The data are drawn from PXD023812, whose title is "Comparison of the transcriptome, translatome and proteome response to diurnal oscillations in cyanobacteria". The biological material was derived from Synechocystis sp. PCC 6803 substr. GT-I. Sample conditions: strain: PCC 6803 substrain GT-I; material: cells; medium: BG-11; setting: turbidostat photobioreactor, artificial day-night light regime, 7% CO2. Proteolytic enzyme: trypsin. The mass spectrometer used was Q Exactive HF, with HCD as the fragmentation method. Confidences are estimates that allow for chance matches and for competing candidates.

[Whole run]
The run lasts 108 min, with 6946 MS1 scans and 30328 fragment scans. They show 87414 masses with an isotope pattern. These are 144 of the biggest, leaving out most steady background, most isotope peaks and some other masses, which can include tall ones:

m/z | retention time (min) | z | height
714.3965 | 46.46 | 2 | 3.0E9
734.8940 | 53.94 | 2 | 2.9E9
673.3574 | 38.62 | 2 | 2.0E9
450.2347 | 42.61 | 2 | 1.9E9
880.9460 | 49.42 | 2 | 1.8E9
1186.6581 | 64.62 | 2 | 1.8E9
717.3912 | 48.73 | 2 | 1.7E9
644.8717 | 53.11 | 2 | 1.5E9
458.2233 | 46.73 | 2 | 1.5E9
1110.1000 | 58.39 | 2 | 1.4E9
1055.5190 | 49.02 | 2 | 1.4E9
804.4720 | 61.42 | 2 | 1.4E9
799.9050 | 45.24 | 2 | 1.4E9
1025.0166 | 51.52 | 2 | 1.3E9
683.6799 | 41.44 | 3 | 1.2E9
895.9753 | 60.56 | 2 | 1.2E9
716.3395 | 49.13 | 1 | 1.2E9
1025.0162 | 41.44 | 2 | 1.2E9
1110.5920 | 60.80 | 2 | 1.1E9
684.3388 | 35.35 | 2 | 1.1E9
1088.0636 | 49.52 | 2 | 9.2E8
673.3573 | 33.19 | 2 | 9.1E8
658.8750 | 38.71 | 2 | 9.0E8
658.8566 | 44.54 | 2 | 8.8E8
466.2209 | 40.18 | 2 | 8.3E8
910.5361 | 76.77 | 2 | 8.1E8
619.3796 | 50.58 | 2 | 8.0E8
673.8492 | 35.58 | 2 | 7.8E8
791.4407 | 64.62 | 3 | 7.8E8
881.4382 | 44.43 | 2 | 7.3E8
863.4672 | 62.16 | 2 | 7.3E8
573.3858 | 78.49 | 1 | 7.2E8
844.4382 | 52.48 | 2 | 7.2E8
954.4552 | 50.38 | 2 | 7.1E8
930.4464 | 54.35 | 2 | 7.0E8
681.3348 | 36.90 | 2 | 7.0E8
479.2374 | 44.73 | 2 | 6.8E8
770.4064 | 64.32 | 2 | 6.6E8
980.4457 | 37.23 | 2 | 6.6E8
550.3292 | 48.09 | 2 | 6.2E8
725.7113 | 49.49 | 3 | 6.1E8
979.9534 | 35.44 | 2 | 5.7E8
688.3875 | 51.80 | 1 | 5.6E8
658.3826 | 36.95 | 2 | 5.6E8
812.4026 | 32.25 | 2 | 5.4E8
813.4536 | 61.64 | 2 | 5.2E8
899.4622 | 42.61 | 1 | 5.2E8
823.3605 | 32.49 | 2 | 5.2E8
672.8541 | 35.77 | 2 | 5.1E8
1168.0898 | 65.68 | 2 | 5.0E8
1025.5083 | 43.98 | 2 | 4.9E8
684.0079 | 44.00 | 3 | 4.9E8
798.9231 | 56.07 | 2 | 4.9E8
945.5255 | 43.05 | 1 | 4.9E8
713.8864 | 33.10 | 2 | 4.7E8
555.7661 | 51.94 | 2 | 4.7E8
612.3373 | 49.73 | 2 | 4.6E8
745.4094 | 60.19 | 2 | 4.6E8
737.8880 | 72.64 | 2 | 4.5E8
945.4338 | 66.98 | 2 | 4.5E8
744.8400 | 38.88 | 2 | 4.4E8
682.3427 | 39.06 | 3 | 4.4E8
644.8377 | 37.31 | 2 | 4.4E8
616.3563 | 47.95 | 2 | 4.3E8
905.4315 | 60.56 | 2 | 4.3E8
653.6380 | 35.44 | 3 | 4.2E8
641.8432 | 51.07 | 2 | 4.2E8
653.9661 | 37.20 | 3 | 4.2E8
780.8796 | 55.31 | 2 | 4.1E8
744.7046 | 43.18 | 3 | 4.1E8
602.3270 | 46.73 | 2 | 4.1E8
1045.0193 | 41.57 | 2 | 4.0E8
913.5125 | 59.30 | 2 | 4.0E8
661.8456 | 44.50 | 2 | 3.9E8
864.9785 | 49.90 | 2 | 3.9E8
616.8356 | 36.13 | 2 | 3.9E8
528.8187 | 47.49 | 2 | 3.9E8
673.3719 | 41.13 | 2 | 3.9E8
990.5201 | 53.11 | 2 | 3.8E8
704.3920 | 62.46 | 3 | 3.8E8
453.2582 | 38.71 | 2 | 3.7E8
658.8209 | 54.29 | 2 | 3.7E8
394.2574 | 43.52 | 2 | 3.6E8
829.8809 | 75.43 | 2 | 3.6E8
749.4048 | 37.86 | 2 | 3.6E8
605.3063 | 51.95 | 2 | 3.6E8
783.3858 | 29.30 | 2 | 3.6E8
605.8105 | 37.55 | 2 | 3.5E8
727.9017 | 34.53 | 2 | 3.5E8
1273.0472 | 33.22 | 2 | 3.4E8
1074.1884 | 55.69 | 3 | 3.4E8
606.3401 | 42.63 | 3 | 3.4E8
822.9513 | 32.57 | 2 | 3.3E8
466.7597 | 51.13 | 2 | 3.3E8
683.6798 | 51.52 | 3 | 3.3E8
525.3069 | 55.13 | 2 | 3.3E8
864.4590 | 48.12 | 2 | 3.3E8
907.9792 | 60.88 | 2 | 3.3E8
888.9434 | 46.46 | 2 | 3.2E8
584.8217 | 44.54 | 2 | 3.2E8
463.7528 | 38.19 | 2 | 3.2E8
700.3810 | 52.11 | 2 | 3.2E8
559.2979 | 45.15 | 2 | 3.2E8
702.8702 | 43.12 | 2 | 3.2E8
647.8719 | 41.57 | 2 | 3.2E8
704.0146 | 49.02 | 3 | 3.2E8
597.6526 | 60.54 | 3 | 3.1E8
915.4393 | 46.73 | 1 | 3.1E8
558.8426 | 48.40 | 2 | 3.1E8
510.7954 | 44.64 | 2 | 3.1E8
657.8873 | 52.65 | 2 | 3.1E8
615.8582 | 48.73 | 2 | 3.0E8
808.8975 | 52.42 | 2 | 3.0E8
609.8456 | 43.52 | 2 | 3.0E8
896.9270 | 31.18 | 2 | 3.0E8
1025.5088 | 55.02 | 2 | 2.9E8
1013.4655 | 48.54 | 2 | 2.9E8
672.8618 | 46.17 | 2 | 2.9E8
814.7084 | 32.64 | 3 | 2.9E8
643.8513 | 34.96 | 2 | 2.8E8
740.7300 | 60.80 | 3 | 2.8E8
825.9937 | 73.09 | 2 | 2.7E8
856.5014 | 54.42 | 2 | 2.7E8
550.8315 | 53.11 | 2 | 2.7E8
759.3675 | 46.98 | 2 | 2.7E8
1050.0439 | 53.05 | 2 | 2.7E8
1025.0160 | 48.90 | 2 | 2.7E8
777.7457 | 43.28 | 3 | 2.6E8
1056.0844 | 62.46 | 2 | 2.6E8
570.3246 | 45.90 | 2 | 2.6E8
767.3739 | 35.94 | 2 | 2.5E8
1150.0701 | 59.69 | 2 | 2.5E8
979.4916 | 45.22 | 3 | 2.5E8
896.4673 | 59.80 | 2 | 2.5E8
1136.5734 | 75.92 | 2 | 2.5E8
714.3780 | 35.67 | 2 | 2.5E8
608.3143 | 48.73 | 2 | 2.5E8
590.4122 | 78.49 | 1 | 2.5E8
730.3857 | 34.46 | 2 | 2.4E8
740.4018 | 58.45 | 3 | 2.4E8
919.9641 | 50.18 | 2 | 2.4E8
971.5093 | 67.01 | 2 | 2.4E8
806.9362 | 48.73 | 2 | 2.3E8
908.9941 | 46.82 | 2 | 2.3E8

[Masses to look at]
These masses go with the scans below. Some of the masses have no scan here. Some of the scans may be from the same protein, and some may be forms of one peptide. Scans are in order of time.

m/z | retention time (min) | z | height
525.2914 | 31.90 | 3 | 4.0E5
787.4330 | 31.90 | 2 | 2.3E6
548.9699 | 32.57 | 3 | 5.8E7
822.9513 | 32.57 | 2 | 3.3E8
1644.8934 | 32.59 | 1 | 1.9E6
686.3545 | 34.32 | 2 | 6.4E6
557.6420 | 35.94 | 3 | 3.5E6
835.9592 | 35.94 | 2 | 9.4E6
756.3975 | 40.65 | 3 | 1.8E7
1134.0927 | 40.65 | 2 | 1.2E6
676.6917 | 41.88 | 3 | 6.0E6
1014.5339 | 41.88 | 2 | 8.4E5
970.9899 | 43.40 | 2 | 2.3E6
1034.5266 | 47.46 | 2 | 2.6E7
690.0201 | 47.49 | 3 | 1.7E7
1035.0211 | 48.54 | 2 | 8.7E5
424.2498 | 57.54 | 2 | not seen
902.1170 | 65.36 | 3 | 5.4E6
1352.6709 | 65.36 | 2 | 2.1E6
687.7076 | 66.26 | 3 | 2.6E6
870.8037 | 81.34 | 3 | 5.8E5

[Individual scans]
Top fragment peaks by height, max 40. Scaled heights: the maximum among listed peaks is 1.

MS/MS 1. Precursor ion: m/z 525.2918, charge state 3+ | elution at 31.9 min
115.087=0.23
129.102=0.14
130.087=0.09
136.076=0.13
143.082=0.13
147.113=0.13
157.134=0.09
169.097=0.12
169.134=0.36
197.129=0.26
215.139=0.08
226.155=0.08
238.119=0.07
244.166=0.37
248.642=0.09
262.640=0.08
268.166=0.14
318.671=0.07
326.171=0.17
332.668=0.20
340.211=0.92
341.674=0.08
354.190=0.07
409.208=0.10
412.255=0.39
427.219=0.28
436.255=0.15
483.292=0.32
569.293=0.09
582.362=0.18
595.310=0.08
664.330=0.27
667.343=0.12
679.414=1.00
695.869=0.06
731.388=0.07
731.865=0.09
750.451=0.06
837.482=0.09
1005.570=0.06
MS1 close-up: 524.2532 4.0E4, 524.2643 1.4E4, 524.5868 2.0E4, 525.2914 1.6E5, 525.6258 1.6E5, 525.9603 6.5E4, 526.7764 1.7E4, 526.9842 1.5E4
Labelled peaks:
y1	147.113
y2	244.166
y4	412.255
y5	483.292
y6	582.362
y7	679.414
y7++	340.211
y8	750.451
y9	837.482
y11	1005.570
b2	143.082
b6	569.293
y1-H2O	129.102
y1-NH3	130.087
y2-H2O	226.155
a2	115.087
int. AP	169.097
int. PV-CO	169.134
int. PV	197.129
int. APV	268.166
int. PVE	326.171
int. PVET	427.219
int. PVAPA	436.255
int. PVETPA	595.310
Proposed sequence: AAPVETPASAPVAPAPK - 99%

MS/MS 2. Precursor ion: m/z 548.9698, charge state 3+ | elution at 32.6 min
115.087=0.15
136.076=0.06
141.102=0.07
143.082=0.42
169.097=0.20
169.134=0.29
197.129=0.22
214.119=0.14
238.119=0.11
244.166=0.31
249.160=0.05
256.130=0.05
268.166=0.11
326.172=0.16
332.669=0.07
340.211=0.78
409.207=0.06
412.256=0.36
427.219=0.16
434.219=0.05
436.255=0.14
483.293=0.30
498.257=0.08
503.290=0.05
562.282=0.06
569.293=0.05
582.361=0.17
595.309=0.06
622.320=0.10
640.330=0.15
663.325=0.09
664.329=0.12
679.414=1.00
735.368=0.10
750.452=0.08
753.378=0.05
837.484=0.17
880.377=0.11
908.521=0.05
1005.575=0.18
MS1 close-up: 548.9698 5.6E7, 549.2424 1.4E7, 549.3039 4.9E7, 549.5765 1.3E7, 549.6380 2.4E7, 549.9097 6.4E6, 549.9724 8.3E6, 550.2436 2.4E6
Relative to scan 1, this peptide measures about 71.03 Da heavier. Shared peaks include scan 1's y4, y5, y6, y7, y7++, y8, y9 and y11. Shifted by that mass: scan 1's b6 to 640.330 (b7 here).
Labelled peaks:
y2	244.166
y4	412.256
y5	483.293
y6	582.361
y7	679.414
y7++	340.211
y8	750.452
y9	837.484
y10	908.521
y11	1005.575
y11++	503.290
b2	143.082
b3	214.119
b7	640.330
b7-H2O	622.320
a2	115.087
int. AP-CO	141.102
int. AP	169.097
int. PV-CO	169.134
int. PV	197.129
int. PAS-H2O	238.119
int. PAS	256.130
int. APV	268.166
int. PVE	326.172
int. PVET	427.219
int. PVAPA	436.255
int. PVETPA	595.309
Proposed sequence: AAAPVETPASAPVAPAPK - 99%

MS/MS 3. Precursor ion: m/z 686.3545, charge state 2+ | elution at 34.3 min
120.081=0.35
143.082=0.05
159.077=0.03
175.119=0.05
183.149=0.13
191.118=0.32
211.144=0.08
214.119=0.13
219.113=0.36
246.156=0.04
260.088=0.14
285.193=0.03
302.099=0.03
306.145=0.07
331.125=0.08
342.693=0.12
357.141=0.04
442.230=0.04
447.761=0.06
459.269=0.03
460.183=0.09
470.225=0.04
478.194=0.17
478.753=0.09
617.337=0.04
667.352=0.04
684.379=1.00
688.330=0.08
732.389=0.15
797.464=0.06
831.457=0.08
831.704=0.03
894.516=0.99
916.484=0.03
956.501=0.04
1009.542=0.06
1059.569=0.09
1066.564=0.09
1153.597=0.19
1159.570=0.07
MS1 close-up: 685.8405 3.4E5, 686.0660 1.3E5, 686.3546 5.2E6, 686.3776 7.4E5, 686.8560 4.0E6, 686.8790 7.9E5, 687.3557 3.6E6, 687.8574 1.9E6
Labelled peaks:
y1	175.119
y2	246.156
y4	459.269
y6	684.379
y6++	342.693
y7	797.464
y8	894.516
y8++	447.761
y9	1009.542
y10	1066.564
y11	1153.597
b2	219.113
b3	306.145
b5	478.194
b7	688.330
y6-NH3	667.352
b5-H2O	460.183
a2	191.118
int. AS	159.077
int. PI-CO	183.149
int. PI	211.144
int. NV	214.119
int. SGD	260.088
int. ASGD	331.125
int. SGDP	357.141
F immonium	120.081
Proposed sequence: FASGDPIPQNVAR - 99%

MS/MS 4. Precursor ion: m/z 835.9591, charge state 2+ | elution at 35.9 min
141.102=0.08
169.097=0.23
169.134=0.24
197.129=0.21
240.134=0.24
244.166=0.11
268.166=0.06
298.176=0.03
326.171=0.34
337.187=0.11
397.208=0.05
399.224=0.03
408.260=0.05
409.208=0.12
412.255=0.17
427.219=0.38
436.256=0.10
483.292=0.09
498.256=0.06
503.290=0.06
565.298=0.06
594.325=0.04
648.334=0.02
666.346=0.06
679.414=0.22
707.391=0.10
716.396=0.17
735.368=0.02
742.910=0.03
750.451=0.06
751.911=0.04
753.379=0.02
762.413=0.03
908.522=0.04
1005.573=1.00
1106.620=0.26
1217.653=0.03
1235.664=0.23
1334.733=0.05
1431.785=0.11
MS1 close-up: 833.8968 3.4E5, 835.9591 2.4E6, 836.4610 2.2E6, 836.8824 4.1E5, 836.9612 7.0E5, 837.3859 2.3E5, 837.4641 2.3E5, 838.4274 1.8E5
Compared with scan 2, this peptide measures about 26.02 Da heavier. Recurring here: scan 2's y2, y4, y5, y7, y8, y10, y11 and y11++. Moved by the same mass: that scan's b2 to 169.097, b3 to 240.134, b7 to 666.346.
Labelled peaks:
y2	244.166
y4	412.255
y5	483.292
y7	679.414
y8	750.451
y10	908.522
y11	1005.573
y11++	503.290
y12	1106.620
y13	1235.664
y14	1334.733
y15	1431.785
y15++	716.396
y16++	751.911
b2	169.097
b3	240.134
b4	337.187
b5	436.256
b6	565.298
b7	666.346
y3-NH3	298.176
y13-H2O	1217.653
y15-H2O++	707.391
y16-H2O++	742.910
b7-H2O	648.334
a2	141.102
a5	408.260
int. PV-CO	169.134
int. PV	197.129
int. APV	268.166
int. PVE	326.171
int. APVE	397.208
int. PVET	427.219
Proposed sequence: (+26)-AAAPVETPASAPVAPAPK - 85%

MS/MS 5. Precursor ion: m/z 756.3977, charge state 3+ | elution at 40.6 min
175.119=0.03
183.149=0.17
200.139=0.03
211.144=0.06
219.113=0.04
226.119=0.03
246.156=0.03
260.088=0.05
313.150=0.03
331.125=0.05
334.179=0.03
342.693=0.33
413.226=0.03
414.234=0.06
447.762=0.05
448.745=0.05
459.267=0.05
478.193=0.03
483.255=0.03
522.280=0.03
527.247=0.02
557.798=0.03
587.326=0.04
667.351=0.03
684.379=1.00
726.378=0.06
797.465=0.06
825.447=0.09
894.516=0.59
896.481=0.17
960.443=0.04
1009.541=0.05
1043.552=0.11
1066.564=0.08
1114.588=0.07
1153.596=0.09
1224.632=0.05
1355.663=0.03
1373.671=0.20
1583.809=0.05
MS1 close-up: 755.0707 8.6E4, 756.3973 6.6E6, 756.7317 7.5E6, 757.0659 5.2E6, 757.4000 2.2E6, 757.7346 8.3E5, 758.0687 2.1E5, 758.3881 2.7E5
Relative to scan 3, this peptide measures about 895.48 Da heavier. Shared peaks include scan 3's y6, y6++, y7, y8, y8++, y9, y10 and y11. Shifted by that mass: that scan's b2 to 1114.588 (b11 here), b5 to 1373.671 (b14 here), b7 to 1583.809 (b16 here).
Labelled peaks:
y1	175.119
y2	246.156
y4	459.267
y5	587.326
y6	684.379
y6++	342.693
y7	797.465
y8	894.516
y8++	447.762
y9	1009.541
y10	1066.564
y11	1153.596
y12	1224.632
b2	200.139
b4	414.234
b7	726.378
b8	825.447
b8++	413.226
b9	896.481
b9++	448.745
b10	1043.552
b10++	522.280
b11	1114.588
b11++	557.798
b14	1373.671
b16	1583.809
y6-NH3	667.351
y6-NH3++	334.179
b14-H2O	1355.663
int. PI-CO	183.149
int. PI	211.144
int. AF	219.113
int. PQ	226.119
int. SGD	260.088
int. PSQ	313.150
int. ASGD	331.125
int. PSQVA	483.255
Proposed sequence: AKVDPSQVAFASGDPIPQNVAR - 99%

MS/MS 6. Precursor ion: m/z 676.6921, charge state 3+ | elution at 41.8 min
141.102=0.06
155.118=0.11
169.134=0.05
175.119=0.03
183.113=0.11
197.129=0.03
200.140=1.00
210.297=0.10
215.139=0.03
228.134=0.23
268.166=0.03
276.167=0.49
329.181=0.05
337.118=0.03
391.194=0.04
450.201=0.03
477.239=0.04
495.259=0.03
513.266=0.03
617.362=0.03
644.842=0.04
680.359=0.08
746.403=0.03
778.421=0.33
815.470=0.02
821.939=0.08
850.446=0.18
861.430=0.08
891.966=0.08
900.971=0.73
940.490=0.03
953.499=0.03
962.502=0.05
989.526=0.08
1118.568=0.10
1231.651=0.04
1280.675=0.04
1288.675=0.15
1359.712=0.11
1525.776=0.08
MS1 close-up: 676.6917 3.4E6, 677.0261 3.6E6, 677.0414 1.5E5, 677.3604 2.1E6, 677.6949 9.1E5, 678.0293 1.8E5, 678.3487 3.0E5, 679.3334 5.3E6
Labelled peaks:
y1	175.119
y2	276.167
y3	391.194
y5	617.362
y6	746.403
y7	861.430
y8	989.526
y9	1118.568
y10	1231.651
y11	1288.675
y11++	644.842
y12	1359.712
y12++	680.359
y14++	778.421
y15++	821.939
y16++	850.446
y17++	900.971
b2	228.134
b3	329.181
y17-H2O++	891.966
a2	200.140
int. PV-CO	169.134
int. PV	197.129
int. IT	215.139
int. PVA	268.166
Proposed sequence: NITGSPVAGLEKDELIDTR - 99%

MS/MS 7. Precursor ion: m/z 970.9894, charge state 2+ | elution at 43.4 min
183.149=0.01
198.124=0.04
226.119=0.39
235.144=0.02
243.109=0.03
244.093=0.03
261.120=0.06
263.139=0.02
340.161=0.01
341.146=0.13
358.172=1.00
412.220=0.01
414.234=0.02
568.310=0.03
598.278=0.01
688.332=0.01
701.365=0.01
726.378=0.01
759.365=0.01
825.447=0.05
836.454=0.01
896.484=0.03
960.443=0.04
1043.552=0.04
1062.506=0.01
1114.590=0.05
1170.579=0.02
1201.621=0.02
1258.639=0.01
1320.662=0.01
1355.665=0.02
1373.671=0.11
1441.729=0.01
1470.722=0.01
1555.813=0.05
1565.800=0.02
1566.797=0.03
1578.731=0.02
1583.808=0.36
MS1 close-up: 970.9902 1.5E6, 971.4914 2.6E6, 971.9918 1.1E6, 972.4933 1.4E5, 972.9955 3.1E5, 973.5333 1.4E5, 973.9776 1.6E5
Relative to scan 5, the neutral mass is about 326.21 Da lighter. Recurring here: that scan's b4, b7, b8, b9, b10, b11, b14 and b16. Moved by the same mass: scan 5's y5 to 261.120 (y2 here), y6 to 358.172 (y3 here), y8 to 568.310 (y5 here).
Labelled peaks:
y2	261.120
y3	358.172
y5	568.310
b4	414.234
b7	726.378
b8	825.447
b9	896.484
b10	1043.552
b11	1114.590
b12	1201.621
b13	1258.639
b14	1373.671
b15	1470.722
b16	1583.808
y2-H2O	243.109
y2-NH3	244.093
y3-H2O	340.161
y3-NH3	341.146
b14-H2O	1355.665
b16-H2O	1565.800
a16	1555.813
int. PQ-CO	198.124
int. PQ	226.119
int. PSQV	412.220
b16-H2O iso1	1566.797
Proposed sequence: AKVDPSQVAFASGDPIPQN - 99%

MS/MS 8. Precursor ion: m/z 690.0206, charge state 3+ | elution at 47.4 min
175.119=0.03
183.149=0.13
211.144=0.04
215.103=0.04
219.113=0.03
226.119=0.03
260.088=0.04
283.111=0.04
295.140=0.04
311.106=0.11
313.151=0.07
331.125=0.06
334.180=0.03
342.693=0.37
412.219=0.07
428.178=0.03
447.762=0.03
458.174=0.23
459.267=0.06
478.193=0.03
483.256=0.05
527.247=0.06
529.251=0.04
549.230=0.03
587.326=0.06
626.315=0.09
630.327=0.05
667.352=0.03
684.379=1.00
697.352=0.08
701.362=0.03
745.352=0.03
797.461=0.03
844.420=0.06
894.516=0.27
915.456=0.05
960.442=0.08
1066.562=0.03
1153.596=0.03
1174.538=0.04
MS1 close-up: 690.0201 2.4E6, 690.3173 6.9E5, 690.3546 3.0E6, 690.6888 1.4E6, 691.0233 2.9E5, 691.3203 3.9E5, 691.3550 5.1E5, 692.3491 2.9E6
Against scan 5, this peptide measures about 199.13 Da lighter. Shared peaks include that scan's y5, y6, y6++, y7, y8, y8++, y10 and y11. Shifted by that mass: that scan's b4 to 215.103 (b2 here), b7 to 527.247 (b5 here), b8 to 626.315 (b6 here), b9 to 697.352 (b7 here), b10 to 844.420 (b8 here).
Labelled peaks:
y1	175.119
y4	459.267
y5	587.326
y6	684.379
y6++	342.693
y7	797.461
y8	894.516
y8++	447.762
y10	1066.562
y11	1153.596
b2	215.103
b5	527.247
b6	626.315
b7	697.352
b8	844.420
b9	915.456
b12	1174.538
y6-NH3	667.352
y6-NH3++	334.180
int. PI-CO	183.149
int. PI	211.144
int. AF	219.113
int. PQ	226.119
int. SGD	260.088
int. PSQ-H2O	295.140
int. PSQ	313.151
int. ASGD	331.125
int. PSQV	412.219
int. DPSQ	428.178
int. PSQVA	483.256
int. PSQVAF	630.327
Proposed sequence: VDPSQVAFASGDPIPQNVAR - 99%

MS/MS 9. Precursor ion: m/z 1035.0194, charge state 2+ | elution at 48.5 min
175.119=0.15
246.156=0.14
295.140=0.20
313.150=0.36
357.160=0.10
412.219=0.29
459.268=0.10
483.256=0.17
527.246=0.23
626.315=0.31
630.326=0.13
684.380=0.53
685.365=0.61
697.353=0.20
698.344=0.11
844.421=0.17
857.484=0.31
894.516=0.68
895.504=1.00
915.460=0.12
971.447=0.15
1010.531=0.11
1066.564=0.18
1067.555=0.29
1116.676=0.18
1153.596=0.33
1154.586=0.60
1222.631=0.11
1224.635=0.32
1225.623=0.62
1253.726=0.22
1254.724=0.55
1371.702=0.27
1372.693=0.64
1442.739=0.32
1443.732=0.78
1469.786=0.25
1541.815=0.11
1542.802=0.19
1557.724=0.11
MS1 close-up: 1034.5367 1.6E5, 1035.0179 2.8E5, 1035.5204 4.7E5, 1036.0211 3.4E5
Compared with scan 8, the neutral mass is about 0.98 Da heavier. Shared peaks include that scan's b5, b6, b7, b8, b9, y1 and y4. Moved by the same mass: scan 8's y6 to 685.365, y8 to 895.504, y10 to 1067.555, y11 to 1154.586.
Labelled peaks:
y1	175.119
y2	246.156
y4	459.268
y6	685.365
y8	895.504
y9	1010.531
y10	1067.555
y11	1154.586
y12	1225.623
y13	1372.693
y14	1443.732
y15	1542.802
b5	527.246
b6	626.315
b7	697.353
b8	844.421
b9	915.460
int. PSQ-H2O	295.140
int. PSQ	313.150
int. PSQV	412.219
int. PSQVA	483.256
int. PSQVAF	630.326
Proposed sequence: VDPSQVAFASGDPIPQ(deam)NVAR - 80%; VDPSQVAFASGDPIPQN(deam)VAR - 15%

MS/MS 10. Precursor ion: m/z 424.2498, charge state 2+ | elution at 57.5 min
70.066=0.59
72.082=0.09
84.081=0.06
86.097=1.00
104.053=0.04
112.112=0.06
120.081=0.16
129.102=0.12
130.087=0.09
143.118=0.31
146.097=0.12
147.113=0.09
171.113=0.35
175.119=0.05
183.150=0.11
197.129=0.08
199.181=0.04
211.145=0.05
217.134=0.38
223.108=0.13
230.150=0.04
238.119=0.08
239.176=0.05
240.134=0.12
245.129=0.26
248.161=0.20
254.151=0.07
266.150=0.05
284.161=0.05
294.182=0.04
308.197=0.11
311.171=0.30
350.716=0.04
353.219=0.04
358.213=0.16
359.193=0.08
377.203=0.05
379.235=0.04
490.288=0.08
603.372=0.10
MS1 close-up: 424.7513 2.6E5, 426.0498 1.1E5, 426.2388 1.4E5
Labelled peaks:
y1	147.113
y2	248.161
y3	377.203
y4	490.288
y5	603.372
b2	245.129
b3	358.213
y1-H2O	129.102
y1-NH3	130.087
y2-H2O	230.150
y3-H2O	359.193
a1	146.097
a2	217.134
K-NH3 immonium	84.081
L/I immonium	86.097
F immonium	120.081
Proposed sequence: (+26)-FALIETK - 85%

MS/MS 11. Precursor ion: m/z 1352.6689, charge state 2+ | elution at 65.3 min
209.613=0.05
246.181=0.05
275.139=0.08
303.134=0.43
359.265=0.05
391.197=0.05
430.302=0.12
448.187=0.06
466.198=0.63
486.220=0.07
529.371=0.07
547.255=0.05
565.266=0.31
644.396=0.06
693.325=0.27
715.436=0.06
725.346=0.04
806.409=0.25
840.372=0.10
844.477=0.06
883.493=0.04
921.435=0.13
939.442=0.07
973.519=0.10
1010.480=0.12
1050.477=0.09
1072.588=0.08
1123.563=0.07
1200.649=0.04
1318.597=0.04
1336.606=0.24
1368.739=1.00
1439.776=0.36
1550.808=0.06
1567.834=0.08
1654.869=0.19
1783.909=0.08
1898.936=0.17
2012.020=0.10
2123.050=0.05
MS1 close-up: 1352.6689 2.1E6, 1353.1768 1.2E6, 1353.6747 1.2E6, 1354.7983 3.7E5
Labelled peaks:
y2	246.181
y3	359.265
y4	430.302
y5	529.371
y6	644.396
y7	715.436
y8	844.477
y9	973.519
y10	1072.588
y11	1200.649
y13	1368.739
y14	1439.776
y15	1567.834
y16	1654.869
y17	1783.909
y18	1898.936
y19	2012.020
b2	303.134
b3	466.198
b4	565.266
b5	693.325
b6	806.409
b7	921.435
b8	1050.477
b11	1336.606
y15-NH3	1550.808
y20-NH3	2123.050
b3-H2O	448.187
b4-H2O	547.255
b11-H2O	1318.597
a2	275.139
int. YVQ	391.197
int. QLDE	486.220
Proposed sequence: (+26)-EFYVQLDESQAPAQVEEADVAIVK - 90%

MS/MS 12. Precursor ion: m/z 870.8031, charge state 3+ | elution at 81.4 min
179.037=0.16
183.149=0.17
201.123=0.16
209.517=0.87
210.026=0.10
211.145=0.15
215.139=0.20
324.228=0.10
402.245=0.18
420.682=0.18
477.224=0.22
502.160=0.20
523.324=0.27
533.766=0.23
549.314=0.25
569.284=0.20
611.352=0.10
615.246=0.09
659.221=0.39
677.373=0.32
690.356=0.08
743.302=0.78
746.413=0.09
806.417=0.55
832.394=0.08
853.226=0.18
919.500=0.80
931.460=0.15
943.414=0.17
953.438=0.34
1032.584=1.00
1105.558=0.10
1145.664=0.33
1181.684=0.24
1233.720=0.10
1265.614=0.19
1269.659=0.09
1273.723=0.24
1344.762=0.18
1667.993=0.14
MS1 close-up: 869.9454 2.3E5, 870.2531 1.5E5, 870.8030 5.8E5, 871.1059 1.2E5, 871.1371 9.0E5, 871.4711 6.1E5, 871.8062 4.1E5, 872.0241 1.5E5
Labelled peaks:
y4	402.245
y5	549.314
y6	677.373
y7	806.417
y8	919.500
y9	1032.584
y10	1145.664
y11	1273.723
y12	1344.762
y15	1667.993
b2	201.123
b8	943.414
int. IP-CO	183.149
int. IP	211.145
int. PLL	324.228
int. PC(cam)DE	502.160
int. PLLAQ	523.324
int. PC(cam)DEL	615.246
int. PC(cam)DELQ	743.302
Proposed sequence: SIPC(cam)DELQPLLAQILIEQFGAVR - 99%

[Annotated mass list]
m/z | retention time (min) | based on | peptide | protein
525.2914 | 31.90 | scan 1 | AAPVETPASAPVAPAPK | Sll1873 protein (P74135)
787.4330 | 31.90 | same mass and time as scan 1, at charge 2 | AAPVETPASAPVAPAPK | Sll1873 protein (P74135)
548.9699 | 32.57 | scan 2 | AAAPVETPASAPVAPAPK | Sll1873 protein (P74135)
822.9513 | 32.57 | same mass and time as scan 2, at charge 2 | AAAPVETPASAPVAPAPK | Sll1873 protein (P74135)
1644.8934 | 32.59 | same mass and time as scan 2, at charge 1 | AAAPVETPASAPVAPAPK | Sll1873 protein (P74135)
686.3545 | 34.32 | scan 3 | FASGDPIPQNVAR | Sll1873 protein (P74135)
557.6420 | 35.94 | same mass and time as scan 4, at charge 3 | (+26)-AAAPVETPASAPVAPAPK | Sll1873 protein (P74135)
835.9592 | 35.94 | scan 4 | (+26)-AAAPVETPASAPVAPAPK | Sll1873 protein (P74135)
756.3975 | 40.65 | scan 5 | AKVDPSQVAFASGDPIPQNVAR | Sll1873 protein (P74135)
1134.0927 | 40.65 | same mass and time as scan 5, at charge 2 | AKVDPSQVAFASGDPIPQNVAR | Sll1873 protein (P74135)
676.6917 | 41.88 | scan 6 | NITGSPVAGLEKDELIDTR | nirA
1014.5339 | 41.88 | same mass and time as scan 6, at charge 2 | NITGSPVAGLEKDELIDTR | nirA
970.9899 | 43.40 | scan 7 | AKVDPSQVAFASGDPIPQN | Sll1873 protein (P74135)
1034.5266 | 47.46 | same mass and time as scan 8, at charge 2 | VDPSQVAFASGDPIPQNVAR | Sll1873 protein (P74135)
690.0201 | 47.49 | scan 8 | VDPSQVAFASGDPIPQNVAR | Sll1873 protein (P74135)
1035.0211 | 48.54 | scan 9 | VDPSQVAFASGDPIPQ(deam)NVAR (site uncertain) | Sll1873 protein (P74135)
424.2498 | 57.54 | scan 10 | (+26)-FALIETK | nirA
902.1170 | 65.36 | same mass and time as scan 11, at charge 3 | (+26)-EFYVQLDESQAPAQVEEADVAIVK | Sll1873 protein (P74135)
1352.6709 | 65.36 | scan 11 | (+26)-EFYVQLDESQAPAQVEEADVAIVK | Sll1873 protein (P74135)
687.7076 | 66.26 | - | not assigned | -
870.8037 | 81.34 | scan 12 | SIPC(cam)DELQPLLAQILIEQFGAVR | nirA

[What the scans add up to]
- Scans 1, 2, 3, 4, 5, 7, 8, 9 and 11: 7 peptides of Sll1873 protein (sll1873, P74135). These scans cover residues 11-34 and 61-100 of its 121 residues.
- Scans 6, 10 and 12: 3 peptides of Ferredoxin--nitrite reductase (nirA, Q55366). These scans cover residues 130-148, 396-402 and 479-501 of its 502 residues.